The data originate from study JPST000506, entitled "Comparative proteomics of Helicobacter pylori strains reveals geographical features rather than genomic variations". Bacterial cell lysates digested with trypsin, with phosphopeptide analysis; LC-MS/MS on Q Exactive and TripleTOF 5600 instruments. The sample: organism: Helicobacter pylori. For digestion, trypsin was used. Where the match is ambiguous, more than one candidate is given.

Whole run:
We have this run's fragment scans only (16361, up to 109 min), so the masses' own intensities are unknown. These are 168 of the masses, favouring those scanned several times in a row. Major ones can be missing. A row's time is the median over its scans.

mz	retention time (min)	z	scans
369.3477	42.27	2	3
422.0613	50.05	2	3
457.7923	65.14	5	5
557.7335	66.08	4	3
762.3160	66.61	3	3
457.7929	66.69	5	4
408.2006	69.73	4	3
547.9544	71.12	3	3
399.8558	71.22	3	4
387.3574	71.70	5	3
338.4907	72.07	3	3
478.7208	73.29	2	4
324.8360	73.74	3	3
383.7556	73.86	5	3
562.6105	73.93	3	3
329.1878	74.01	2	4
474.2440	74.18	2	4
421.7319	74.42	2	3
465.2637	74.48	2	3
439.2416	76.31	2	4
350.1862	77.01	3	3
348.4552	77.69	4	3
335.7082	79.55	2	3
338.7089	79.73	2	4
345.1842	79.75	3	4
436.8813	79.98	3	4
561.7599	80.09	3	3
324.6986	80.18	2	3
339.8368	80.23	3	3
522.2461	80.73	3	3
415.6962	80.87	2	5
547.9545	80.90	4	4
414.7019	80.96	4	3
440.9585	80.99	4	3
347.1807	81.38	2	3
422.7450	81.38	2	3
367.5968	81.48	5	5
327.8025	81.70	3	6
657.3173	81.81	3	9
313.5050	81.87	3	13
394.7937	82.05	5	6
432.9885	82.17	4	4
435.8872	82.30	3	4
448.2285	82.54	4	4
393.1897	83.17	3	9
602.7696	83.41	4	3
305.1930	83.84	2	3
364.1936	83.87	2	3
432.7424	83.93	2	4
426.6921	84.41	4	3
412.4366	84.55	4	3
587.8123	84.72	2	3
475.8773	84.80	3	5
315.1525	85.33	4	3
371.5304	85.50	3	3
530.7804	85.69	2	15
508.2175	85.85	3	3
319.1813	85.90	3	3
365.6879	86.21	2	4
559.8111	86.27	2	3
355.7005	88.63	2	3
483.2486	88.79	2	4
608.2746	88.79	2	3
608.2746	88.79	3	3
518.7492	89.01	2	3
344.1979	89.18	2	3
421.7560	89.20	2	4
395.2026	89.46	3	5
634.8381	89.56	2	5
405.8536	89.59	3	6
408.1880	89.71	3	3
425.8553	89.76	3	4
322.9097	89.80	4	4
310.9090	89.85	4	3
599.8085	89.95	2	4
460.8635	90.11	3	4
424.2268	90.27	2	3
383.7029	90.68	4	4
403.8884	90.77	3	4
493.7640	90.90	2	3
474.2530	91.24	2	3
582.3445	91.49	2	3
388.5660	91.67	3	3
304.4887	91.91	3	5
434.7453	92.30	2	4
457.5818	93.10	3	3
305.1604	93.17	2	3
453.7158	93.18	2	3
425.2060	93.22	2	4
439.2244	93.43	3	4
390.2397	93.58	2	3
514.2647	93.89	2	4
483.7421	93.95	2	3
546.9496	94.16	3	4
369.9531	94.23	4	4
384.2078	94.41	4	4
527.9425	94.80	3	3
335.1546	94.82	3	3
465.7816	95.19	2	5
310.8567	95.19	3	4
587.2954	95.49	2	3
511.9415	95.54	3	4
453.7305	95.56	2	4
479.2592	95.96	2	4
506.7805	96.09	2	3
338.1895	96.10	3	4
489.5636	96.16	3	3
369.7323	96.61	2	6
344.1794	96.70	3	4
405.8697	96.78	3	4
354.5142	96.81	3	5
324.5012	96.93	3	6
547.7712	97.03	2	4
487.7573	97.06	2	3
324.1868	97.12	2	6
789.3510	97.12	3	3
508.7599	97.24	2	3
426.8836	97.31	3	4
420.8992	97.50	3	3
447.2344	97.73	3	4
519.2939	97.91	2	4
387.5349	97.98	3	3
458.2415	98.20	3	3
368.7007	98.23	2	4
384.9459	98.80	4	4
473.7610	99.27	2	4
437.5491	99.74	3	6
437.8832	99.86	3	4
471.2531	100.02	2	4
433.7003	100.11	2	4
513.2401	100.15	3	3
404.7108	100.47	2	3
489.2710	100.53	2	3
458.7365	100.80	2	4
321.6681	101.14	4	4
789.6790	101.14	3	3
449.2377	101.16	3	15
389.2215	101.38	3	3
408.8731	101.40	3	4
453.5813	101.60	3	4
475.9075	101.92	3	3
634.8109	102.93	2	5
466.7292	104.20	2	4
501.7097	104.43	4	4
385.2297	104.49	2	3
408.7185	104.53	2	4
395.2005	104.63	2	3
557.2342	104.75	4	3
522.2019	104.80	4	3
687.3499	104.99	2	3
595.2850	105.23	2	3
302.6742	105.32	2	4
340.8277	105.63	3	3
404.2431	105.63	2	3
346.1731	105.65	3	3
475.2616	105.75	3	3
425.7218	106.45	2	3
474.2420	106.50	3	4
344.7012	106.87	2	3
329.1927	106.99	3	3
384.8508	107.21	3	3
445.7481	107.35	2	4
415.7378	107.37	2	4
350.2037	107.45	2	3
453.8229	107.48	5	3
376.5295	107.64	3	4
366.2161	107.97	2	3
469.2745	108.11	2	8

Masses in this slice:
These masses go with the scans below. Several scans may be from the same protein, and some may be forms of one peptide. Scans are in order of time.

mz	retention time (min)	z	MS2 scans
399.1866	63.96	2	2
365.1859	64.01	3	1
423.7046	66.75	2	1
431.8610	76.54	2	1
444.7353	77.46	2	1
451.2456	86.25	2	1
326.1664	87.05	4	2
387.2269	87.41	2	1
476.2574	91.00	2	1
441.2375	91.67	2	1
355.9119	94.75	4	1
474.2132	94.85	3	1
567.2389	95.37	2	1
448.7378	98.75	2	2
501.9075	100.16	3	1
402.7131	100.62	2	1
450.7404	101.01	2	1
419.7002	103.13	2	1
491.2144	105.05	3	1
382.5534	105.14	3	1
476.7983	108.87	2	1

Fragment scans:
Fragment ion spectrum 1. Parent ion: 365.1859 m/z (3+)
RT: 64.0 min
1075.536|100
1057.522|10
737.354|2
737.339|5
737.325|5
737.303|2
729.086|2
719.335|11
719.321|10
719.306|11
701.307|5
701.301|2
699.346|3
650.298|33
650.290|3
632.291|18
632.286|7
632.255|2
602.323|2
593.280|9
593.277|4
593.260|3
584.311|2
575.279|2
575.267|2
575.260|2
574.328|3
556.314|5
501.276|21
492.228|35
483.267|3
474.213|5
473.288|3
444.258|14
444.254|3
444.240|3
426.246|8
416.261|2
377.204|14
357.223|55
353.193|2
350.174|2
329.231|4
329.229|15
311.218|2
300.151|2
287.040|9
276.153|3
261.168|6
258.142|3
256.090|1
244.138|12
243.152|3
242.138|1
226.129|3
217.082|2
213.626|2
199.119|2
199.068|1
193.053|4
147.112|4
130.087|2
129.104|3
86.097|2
Top candidate: RSISGTDTEK (99%)
Protein: LPP20 lipoprotein (lpp20, P0A0V0)
Fragment annotation: 357.223 b3, 492.228 y4, 650.298 y6, 501.276 b5, 632.291 y6-H2O, 329.229 a3, 444.258 b4, 377.204 y3, 244.138 b2, 719.321 y7-H2O, 426.246 b4-H2O, 474.213 y4-H2O, 737.325 y7, 593.277 y5, 147.112 y1, 699.346 b7-H2O, 574.328 a6, 226.129 b2-H2O, 483.267 b5-H2O, 258.142 y2-H2O, 276.153 y2, 416.261 a4, 217.082 int(TD), 602.323 b6, 213.626 b4-H2O++, 350.174 b7-H2O++, 575.267 y5-H2O, 584.311 b6-H2O, 86.097 immonium L/I, 130.087 y1-NH3, 199.068 int(TD-H2O), 242.138 b5-H2O++

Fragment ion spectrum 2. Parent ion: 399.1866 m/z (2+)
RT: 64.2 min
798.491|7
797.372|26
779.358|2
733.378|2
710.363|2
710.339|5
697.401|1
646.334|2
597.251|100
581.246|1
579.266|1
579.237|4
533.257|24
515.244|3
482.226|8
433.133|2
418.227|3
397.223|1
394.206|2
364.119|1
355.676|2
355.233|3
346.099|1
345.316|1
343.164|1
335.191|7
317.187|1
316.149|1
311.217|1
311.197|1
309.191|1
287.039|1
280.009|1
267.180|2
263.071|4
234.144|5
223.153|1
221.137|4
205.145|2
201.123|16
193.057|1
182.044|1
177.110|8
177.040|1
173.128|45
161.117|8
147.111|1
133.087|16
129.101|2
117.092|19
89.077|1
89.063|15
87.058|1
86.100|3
Top candidate: SLDM(+15.99)TSK (99%)
Protein: Hop family outer membrane protein HopE (hopE, A0A0L0Q522)
Fragment annotation: 597.251 y5, 173.128 a2, 797.372 precursor, 533.257 y5-CH4SO, 201.123 b2, 482.226 y4, 335.191 y3, 710.339 y6, 234.144 y2, 579.237 y5-H2O, 418.227 y4-CH4SO, 646.334 y6-CH4SO, 129.101 y1-H2O, 316.149 b3, 147.111 y1

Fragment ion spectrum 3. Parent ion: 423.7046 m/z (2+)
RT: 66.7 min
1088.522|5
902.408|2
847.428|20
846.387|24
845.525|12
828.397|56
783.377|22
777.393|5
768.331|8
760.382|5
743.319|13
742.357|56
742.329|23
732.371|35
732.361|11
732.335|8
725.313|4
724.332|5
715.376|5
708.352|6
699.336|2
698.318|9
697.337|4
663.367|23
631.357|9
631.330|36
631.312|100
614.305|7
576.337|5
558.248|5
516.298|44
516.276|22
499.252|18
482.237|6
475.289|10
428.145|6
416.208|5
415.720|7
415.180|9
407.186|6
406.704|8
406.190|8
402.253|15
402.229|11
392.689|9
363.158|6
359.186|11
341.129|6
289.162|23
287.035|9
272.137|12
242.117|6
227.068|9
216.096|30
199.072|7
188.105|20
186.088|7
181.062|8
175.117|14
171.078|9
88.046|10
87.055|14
Top candidate: NTDNLNR (99%)
Protein: UPF0174 protein HP_1588 (HP_1588, O26107) (or a close relative)
Fragment annotation: 631.312 y5, 516.298 y4, 216.096 b2, 289.162 y2, 188.105 a2, 402.253 y3, 87.055 a1, 175.117 y1, 272.137 y2-NH3, 732.361 y6, 199.072 b2-NH3, 428.145 b4-NH3, 558.248 b5

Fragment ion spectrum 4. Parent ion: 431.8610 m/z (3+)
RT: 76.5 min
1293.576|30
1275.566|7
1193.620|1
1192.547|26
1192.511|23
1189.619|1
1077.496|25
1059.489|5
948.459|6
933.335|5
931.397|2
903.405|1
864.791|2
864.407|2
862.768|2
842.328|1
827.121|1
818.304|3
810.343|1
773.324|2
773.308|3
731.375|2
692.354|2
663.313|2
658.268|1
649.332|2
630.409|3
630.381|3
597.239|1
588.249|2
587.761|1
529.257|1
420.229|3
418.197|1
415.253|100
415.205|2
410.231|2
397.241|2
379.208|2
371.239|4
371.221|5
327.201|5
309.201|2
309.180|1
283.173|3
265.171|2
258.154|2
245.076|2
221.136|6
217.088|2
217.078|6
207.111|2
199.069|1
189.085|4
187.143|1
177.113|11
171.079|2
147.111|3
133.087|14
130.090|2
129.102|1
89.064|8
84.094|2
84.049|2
Top candidate: TDEERNEC(+57.02)LK (85%)
Protein: Cag pathogenicity island protein 7 (cag7, A0A2Z5VEQ1)
Fragment annotation: 1293.576 precursor, 1077.496 y8, 1192.511 y9, 948.459 y7, 217.078 b2, 1059.489 y8-H2O, 189.085 a2, 420.229 y3, 147.111 y1, 588.249 y9-NH3++, 663.313 y5, 129.102 y1-H2O, 587.761 y9-H2O++, 199.069 b2-H2O

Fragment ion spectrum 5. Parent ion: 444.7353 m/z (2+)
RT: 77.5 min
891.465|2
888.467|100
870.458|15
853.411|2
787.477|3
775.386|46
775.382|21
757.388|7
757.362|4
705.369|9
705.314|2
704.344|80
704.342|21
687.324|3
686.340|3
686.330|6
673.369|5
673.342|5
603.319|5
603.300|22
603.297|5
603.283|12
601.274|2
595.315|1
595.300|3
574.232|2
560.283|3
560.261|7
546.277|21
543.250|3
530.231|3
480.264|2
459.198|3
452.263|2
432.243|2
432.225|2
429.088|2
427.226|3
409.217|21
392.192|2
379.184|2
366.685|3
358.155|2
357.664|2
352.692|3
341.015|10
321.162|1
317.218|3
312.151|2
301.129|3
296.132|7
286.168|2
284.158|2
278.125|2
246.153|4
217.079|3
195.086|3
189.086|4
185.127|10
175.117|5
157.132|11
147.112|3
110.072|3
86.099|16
Top candidate: IATGHYAR (99%)
Protein: tRNA-specific 2-thiouridylase MnmA (mnmA, Q9ZJQ0)
Fragment annotation: 888.467 precursor, 704.344 y6, 775.386 y7, 603.300 y5, 546.277 y4, 409.217 y3, 86.099 immonium L/I, 157.132 a2, 185.127 b2, 296.132 int(TGH), 175.117 y1, 757.362 y7-H2O, 246.153 y2, 110.072 immonium H, 686.340 y6-H2O, 687.324 y6-NH3, 459.198 int(TGHY), 301.129 int(HY), 195.086 int(GH), 278.125 int(TGH-H2O), 392.192 y3-NH3, 379.184 y7-H2O++, 452.263 a5, 480.264 b5

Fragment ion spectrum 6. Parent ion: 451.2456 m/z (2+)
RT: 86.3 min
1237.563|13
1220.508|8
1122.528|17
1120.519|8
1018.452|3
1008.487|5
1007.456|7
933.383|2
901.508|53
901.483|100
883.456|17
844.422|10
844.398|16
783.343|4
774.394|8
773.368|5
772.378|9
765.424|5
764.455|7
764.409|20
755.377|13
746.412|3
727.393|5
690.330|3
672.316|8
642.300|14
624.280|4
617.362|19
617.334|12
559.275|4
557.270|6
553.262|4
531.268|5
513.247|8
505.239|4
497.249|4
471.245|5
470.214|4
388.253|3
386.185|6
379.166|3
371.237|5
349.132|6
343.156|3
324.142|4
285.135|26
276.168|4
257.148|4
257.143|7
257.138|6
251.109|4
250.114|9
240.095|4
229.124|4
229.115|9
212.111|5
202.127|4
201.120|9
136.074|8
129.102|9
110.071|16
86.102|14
Top candidate: HFTQQLK (90%)
Protein: Flagellar hook-length control protein FliK (F7218_06495, A0A7K1P1B0)
Fragment annotation: 901.483 precursor, 285.135 b2, 617.362 y5, 110.071 immonium H, 642.300 b5, 755.377 b6, 129.102 y1-H2O, 386.185 b3, 257.138 a2, 727.393 a6, 624.280 b5-H2O, 746.412 y6-H2O, 388.253 y3

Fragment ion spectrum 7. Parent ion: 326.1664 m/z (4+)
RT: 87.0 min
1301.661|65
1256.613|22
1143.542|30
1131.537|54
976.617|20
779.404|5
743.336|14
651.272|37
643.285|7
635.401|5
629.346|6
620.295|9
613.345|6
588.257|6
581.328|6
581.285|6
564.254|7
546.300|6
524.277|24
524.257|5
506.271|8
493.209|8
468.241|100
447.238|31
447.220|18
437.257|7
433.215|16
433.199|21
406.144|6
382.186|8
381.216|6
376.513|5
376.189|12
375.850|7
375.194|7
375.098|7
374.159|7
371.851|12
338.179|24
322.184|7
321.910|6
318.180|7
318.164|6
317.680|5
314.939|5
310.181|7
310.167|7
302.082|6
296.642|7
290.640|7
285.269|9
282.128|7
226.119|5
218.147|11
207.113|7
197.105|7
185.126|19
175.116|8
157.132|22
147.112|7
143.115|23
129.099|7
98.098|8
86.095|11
Top candidate: (+57.02)-IC(+57.02)GRPHSVYR (60%); else IC(+57.02)GRPH(+57.02)SVYR (20%)
Protein: Small ribosomal subunit protein uS14 (rpsZ, P56021)
Fragment annotation for the first candidate: 1131.537 y9, 524.277 y4, 338.179 y2, 143.115 a1, 433.215 b7++, 86.095 immonium L/I, 506.271 y4-H2O, 175.116 y1, 437.257 y3, 321.910 precursor-NH3++++, 376.513 b9+++

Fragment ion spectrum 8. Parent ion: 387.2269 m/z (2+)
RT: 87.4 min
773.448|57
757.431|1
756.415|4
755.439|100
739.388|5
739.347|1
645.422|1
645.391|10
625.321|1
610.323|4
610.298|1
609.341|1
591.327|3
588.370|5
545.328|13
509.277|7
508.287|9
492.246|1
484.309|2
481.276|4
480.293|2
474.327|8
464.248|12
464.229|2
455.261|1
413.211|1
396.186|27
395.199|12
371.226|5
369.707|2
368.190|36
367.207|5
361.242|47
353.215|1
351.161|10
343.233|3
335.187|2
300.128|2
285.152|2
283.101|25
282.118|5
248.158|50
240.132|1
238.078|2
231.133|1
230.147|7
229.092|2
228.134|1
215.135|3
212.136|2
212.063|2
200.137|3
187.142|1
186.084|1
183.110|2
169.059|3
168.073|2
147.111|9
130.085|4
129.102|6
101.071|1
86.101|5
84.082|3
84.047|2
Top candidate: QGNIITK (99%)
Protein: Do family serine endopeptidase (RGC53_04820, A0AAP9ADB9)
Fragment annotation: 773.448 precursor, 248.158 y2, 361.242 y3, 396.186 b4-NH3, 283.101 b3-NH3, 395.199 b4-H2O, 645.391 y6, 147.111 y1, 508.287 b5-H2O, 474.327 y4, 230.147 y2-H2O, 509.277 b5-NH3, 129.102 y1-H2O, 282.118 b3-H2O, 588.370 y5, 130.085 y1-NH3, 610.323 b6-NH3, 200.137 int(NI-CO), 343.233 y3-H2O, 215.135 int(IT), 169.059 b2-NH3, 300.128 b3, 285.152 int(GNI), 168.073 b2-H2O, 231.133 y2-NH3, 101.071 a1, 609.341 b6-H2O, 187.142 int(IT-CO), 186.084 b2, 228.134 int(NI), 413.211 b4

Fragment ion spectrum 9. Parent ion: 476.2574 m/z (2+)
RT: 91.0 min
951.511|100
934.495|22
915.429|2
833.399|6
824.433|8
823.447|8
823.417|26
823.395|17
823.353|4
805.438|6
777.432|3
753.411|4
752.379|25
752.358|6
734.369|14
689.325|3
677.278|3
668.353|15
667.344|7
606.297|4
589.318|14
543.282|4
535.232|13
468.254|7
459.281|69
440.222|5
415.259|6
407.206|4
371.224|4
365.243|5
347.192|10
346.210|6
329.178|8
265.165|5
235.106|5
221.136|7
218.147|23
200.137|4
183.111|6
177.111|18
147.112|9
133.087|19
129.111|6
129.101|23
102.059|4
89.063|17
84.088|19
Top candidate: KAYLEEAK (95%)
Protein: Cag pathogenicity island protein 7 (cag7, A0A2Z5VEQ1)
Fragment annotation: 951.511 precursor, 823.417 y7, 752.379 y6, 129.101 y1-H2O, 218.147 y2, 734.369 b6, 589.318 y5, 347.192 y3, 147.112 y1, 329.178 y3-H2O, 183.111 b2-NH3, 200.137 b2

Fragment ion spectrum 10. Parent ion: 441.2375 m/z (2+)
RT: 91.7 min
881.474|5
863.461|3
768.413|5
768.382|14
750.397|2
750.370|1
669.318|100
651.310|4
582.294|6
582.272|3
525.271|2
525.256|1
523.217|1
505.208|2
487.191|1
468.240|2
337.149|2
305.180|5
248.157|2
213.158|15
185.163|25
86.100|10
Top candidate: IVSGGYGTK (99%)
Protein: 2-oxoacid:acceptor oxidoreductase family protein (oorC, A0A0J8K0E3)
Fragment annotation: 669.318 y7, 185.163 a2, 213.158 b2, 768.382 y8, 582.294 y6, 305.180 y3, 651.310 y7-H2O, 525.271 y5, 468.240 y4, 248.157 y2, 750.370 y8-H2O

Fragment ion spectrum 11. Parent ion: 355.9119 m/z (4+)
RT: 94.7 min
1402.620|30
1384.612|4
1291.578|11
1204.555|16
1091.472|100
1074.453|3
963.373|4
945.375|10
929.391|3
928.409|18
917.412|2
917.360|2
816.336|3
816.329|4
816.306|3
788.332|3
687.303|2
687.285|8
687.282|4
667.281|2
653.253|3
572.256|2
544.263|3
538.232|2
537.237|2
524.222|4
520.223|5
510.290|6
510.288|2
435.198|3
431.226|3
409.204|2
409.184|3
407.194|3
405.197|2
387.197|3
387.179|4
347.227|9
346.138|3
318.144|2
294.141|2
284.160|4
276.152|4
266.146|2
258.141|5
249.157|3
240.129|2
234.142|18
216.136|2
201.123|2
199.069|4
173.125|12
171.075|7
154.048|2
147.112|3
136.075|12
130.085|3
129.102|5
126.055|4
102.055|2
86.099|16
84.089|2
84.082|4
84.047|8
Top candidate: ESIYDRHDEEK (99%)
Protein: DUF262 domain-containing protein (HGK51_04845, A0ABD7CCN1)
Fragment annotation: 1091.472 y8, 928.409 y7, 1204.555 y9, 136.075 immonium Y, 1291.578 y10, 258.141 y2-H2O, 520.223 y4, 129.102 y1-H2O, 524.222 int(DRHD), 199.069 b2-H2O, 276.152 y2, 84.082 immonium K-NH3, 407.194 y6++, 130.085 y1-NH3, 147.112 y1, 1074.453 y8-NH3, 435.198 int(YDR), 538.232 int(RHDE), 405.197 y3, 201.123 int(SI), 572.256 int(YDRH), 537.237 y8-H2O++, 102.055 a1

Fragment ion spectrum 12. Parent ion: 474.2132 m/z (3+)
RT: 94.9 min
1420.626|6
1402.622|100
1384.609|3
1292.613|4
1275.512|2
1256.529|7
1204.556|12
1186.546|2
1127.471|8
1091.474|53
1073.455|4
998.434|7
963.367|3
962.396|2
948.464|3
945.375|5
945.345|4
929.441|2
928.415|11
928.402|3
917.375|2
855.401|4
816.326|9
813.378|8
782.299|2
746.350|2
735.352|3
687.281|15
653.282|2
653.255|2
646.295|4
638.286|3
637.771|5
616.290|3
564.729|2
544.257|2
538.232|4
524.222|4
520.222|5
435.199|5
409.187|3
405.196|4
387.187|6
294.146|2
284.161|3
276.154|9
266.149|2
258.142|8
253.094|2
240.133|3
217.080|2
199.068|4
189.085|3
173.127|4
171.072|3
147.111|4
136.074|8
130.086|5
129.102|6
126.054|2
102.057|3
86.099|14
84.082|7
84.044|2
The same neutral mass as scan 11, at another charge and at about the same time. The peaks in common include that scan's y1, y2, y3, y4, y7, y8 and y9.
Top candidate: ESIYDRHDEEK (99%)
Protein: DUF262 domain-containing protein (HGK51_04845, A0ABD7CCN1)
Fragment annotation: 1091.474 y8, 86.099 immonium L/I, 1204.556 y9, 928.415 y7, 276.154 y2, 813.378 y6, 258.142 y2-H2O, 136.074 immonium Y, 1127.471 b9-H2O, 998.434 b8-H2O, 1256.529 b10-H2O, 1420.626 precursor, 387.187 y3-H2O, 129.102 y1-H2O, 520.222 y4, 637.771 b10++, 435.199 int(YDR), 130.086 y1-NH3, 147.111 y1, 1073.455 y8-H2O, 646.295 y10++, 524.222 int(DRHD), 538.232 int(RHDE), 405.196 y3, 199.068 b2-H2O, 102.057 a1, 189.085 a2, 84.044 immonium E-H2O, 746.350 b6-H2O, 217.080 b2, 1186.546 y9-H2O, 564.729 b9-NH3++, 253.094 int(HD)

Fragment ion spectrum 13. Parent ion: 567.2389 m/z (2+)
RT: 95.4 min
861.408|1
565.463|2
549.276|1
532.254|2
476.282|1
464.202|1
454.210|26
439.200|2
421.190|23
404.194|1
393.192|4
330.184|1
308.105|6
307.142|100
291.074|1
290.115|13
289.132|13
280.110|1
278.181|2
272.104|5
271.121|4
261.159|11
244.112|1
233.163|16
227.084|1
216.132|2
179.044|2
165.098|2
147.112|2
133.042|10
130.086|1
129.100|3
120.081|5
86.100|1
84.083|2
Top candidate: not identified

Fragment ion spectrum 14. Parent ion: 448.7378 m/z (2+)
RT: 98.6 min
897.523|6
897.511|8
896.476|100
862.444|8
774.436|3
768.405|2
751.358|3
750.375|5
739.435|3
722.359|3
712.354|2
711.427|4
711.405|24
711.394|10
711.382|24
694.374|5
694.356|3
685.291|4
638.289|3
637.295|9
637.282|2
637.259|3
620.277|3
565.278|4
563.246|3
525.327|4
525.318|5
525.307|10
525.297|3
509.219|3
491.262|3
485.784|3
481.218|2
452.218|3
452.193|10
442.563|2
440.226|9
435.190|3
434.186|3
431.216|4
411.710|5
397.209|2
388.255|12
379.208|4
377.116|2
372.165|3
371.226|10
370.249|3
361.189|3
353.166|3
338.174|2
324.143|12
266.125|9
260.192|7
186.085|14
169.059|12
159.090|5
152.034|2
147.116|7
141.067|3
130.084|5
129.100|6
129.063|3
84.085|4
Top candidate: GQWHQLK (98%)
Protein: cytochrome-c oxidase (ccoN, A0AAC8MZB3)
Fragment annotation: 896.476 precursor, 186.085 b2, 388.255 y3, 169.059 b2-NH3, 711.394 y5, 371.226 y3-NH3, 440.226 precursor-NH3++, 260.192 y2, 129.100 y1-H2O, 159.090 immonium W, 694.374 y5-NH3, 411.710 y6-NH3++, 130.084 y1-NH3, 750.375 b6, 525.318 y4, 379.208 int(HQL), 372.165 b3, 509.219 b4, 637.282 b5

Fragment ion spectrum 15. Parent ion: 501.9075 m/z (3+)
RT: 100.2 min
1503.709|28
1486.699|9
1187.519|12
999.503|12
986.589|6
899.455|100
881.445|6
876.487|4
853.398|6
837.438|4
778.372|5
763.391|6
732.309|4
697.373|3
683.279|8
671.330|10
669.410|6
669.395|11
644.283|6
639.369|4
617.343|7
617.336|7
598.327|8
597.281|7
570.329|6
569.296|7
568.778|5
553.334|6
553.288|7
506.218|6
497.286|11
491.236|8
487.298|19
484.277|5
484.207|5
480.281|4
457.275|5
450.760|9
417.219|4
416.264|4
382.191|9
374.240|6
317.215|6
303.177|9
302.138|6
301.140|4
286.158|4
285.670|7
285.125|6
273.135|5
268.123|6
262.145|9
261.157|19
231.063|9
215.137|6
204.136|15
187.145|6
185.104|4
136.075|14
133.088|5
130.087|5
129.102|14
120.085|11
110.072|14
Top candidate: YGFHGTSHHYVAK (90%)
Protein: Acetate kinase (ackA, A0A1A9HCN7)
Fragment annotation: 1503.709 precursor, 129.102 y1-H2O, 136.075 immonium Y, 110.072 immonium H, 1187.519 b10, 999.503 y9, 617.343 y5, 317.215 y3, 130.087 y1-NH3, 568.778 y10++, 480.281 y4, 732.309 b7-H2O

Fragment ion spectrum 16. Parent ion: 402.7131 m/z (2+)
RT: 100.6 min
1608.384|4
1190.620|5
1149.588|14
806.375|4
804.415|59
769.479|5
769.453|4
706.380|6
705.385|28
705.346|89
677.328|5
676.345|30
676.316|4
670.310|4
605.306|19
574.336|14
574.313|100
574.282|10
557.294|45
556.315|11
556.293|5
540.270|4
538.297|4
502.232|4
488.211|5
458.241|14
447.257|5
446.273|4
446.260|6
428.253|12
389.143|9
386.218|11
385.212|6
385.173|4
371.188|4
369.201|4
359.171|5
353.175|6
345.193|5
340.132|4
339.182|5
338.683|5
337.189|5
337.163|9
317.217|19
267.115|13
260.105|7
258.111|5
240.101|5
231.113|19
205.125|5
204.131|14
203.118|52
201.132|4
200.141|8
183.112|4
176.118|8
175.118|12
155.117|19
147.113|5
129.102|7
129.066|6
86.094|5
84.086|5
Top candidate: VMQEIGK (90%)
Protein: Acetate kinase (ackA, A0A1A9HCN7)
Fragment annotation: 574.313 y5, 705.346 y6, 804.415 precursor, 203.118 a2, 557.294 y5-NH3, 317.217 y3, 231.113 b2, 204.131 y2, 428.253 y4-H2O, 556.315 y5-H2O, 389.143 int(MQE), 129.102 y1-H2O, 260.105 int(MQ), 446.260 y4, 353.175 y6++, 86.094 immonium L/I, 488.211 b4, 147.113 y1, 359.171 b3, 371.188 int(QEI)

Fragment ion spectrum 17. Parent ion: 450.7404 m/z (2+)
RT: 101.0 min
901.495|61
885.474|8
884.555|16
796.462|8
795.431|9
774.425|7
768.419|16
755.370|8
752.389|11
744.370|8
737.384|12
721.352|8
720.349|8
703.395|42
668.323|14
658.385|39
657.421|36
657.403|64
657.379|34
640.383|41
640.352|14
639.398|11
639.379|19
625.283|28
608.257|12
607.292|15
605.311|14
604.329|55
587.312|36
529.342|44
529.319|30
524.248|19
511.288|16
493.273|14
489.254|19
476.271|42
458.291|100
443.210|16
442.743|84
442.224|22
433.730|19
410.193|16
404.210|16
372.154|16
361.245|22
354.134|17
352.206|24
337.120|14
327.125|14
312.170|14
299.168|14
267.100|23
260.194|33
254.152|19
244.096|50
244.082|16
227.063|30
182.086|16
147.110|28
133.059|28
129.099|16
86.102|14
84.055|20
Top candidate: DQQAPTLK (99%)
Protein: Flagellar hook-length control protein FliK (F7218_06495, A0A7K1P1B0)
Fragment annotation: 458.291 y4, 657.403 y6, 244.096 b2, 529.342 y5, 260.194 y2, 227.063 b2-NH3, 147.110 y1, 361.245 y3, 442.224 precursor-NH3++, 639.379 y6-H2O, 354.134 b3-H2O, 372.154 b3, 768.419 y7-NH3

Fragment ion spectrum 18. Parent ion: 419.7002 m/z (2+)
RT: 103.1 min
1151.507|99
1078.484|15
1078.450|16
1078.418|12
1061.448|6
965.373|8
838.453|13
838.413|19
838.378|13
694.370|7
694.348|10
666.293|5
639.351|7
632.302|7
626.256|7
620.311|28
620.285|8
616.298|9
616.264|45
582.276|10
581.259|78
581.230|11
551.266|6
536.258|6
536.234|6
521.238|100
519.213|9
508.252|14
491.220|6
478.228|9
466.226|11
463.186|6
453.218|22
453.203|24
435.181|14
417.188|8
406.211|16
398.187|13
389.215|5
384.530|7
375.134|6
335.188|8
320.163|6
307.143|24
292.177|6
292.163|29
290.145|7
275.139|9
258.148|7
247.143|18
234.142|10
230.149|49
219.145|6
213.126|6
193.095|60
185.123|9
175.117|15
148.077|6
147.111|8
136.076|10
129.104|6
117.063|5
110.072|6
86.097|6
Compared with scan 2, this peptide measures about 41.03 Da heavier. Recurring here: scan 2's y1, y2 and y3.
Top candidate: (+57.02)-SLDMTSK (80%)
Protein: Hop family outer membrane protein HopE (hopE, A0A0L0Q522), if the peptide is right
Fragment annotation: 581.259 y5, 230.149 a2, 466.226 y4, 234.142 y2, 694.348 y6, 335.188 y3, 147.111 y1, 258.148 b2, 86.097 immonium L/I, 117.063 a1

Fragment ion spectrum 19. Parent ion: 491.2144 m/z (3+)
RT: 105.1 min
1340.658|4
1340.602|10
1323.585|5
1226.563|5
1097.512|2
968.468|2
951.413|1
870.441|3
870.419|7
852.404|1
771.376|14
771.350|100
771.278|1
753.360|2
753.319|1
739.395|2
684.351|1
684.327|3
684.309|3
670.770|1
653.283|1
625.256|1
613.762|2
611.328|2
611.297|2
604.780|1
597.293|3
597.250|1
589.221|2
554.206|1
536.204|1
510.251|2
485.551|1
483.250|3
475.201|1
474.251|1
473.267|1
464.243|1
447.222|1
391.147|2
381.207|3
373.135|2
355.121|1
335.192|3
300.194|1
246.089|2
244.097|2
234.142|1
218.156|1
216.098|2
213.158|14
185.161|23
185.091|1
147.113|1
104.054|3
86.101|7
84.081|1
Top candidate: MNEENDKFETSK (99%)
Protein: Cag pathogenicity island protein 7 (cag7, A0A2Z5VEQ1)
Fragment annotation: 1340.602 y11, 1226.563 y10, 1323.585 y11-NH3, 104.054 immonium M, 335.192 y3, 739.395 y6, 246.089 b2, 611.297 y5, 1097.512 y9, 968.468 y8, 234.142 y2, 464.243 y4, 604.780 y10-H2O++, 147.113 y1, 485.551 precursor-NH3+++, 84.081 immonium K-NH3

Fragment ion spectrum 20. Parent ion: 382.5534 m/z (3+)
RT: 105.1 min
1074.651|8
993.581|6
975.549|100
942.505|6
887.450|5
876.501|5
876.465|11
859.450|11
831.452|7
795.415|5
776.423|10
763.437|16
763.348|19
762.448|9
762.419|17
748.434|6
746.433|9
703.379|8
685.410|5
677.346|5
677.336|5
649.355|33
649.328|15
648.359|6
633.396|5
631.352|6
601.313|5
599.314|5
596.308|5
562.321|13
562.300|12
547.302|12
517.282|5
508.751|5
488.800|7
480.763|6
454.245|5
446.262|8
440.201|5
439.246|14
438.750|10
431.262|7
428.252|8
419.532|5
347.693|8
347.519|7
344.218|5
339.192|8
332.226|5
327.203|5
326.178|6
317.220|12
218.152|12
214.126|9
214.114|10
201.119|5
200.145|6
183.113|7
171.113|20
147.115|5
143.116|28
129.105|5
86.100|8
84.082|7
Top candidate: AVVNISTEK(+57.02)K (65%); else AVVNISTE(+57.02)KK (5%)
Protein: Do family serine endopeptidase (RGC53_04820, A0AAP9ADB9), if the peptide is right
Fragment annotation for the first candidate: 975.549 y8, 649.355 y5, 143.116 a2, 171.113 b2, 562.321 y4, 859.450 y7-NH3, 876.465 y7, 438.750 y7++, 762.448 y6, 631.352 y5-H2O, 332.226 y2, 147.115 y1, 327.203 int(VNI)

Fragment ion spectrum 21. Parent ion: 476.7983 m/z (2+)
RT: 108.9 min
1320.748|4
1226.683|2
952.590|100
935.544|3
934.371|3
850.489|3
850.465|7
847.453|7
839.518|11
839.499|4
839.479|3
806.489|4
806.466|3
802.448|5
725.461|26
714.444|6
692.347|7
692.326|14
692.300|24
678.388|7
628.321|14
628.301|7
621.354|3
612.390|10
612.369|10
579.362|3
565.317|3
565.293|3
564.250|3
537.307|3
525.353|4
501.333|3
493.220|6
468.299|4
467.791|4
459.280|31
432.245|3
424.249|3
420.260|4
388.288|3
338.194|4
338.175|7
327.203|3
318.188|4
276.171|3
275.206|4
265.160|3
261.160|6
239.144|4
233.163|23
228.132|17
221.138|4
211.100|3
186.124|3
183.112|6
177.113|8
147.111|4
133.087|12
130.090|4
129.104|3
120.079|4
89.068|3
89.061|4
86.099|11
Top candidate: LNLSHLKK (99%)
Protein: GDP-mannose 4,6-dehydratase (gmd, O24885)
Fragment annotation: 952.590 precursor, 725.461 y6, 228.132 b2, 86.099 immonium L/I, 839.518 y7, 612.390 y5, 678.388 b6, 467.791 precursor-H2O++, 806.489 b7, 420.260 y7++, 275.206 y2, 147.111 y1, 525.353 y4, 565.317 b5, 388.288 y3

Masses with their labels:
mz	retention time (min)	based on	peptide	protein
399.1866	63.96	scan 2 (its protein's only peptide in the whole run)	SLDM(+15.99)TSK	hopE (rests on one peptide)
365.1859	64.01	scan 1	RSISGTDTEK	lpp20
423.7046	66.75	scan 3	NTDNLNR	HP_1588 (or a close relative)
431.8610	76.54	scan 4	TDEERNEC(+57.02)LK	cag7
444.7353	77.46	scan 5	IATGHYAR	mnmA
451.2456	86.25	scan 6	HFTQQLK	Flagellar hook-length control protein FliK (A0A7K1P1B0)
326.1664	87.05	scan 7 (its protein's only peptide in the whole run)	(+57.02)-IC(+57.02)GRPHSVYR (site uncertain)	rpsZ (rests on one peptide)
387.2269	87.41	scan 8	QGNIITK	Do family serine endopeptidase (A0AAP9ADB9)
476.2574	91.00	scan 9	KAYLEEAK	cag7
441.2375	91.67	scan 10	IVSGGYGTK	oorC
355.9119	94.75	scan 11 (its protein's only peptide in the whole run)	ESIYDRHDEEK	DUF262 domain-containing protein (A0ABD7CCN1) (rests on one peptide)
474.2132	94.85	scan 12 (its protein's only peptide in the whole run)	ESIYDRHDEEK	DUF262 domain-containing protein (A0ABD7CCN1) (rests on one peptide)
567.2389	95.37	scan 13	unassigned	-
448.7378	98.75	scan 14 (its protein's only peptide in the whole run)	GQWHQLK	ccoN (rests on one peptide)
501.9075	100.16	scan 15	YGFHGTSHHYVAK	ackA
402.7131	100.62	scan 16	VMQEIGK	ackA
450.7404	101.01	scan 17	DQQAPTLK	Flagellar hook-length control protein FliK (A0A7K1P1B0)
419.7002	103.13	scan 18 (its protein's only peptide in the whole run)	(+57.02)-SLDMTSK (uncertain)	hopE, if the peptide is right (rests on one peptide)
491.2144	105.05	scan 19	MNEENDKFETSK	cag7
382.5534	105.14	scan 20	AVVNISTEK(+57.02)K (uncertain)	Do family serine endopeptidase (A0AAP9ADB9), if the peptide is right
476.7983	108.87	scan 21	LNLSHLKK	gmd

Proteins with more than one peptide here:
- Scans 4, 9 and 19: 3 peptides of Cag pathogenicity island protein 7 (cag7, A0A2Z5VEQ1). These scans cover residues 1-12, 521-530 and 1049-1056 of its 1930 residues.
- Scans 6 and 17: 2 peptides of Flagellar hook-length control protein FliK (F7218_06495, A0A7K1P1B0). These scans cover residues 94-101 and 389-395 of its 520 residues.
- Scans 15 and 16: 2 peptides of Acetate kinase (ackA, A0A1A9HCN7). These scans cover residues 110-116 and 178-190 of its 407 residues.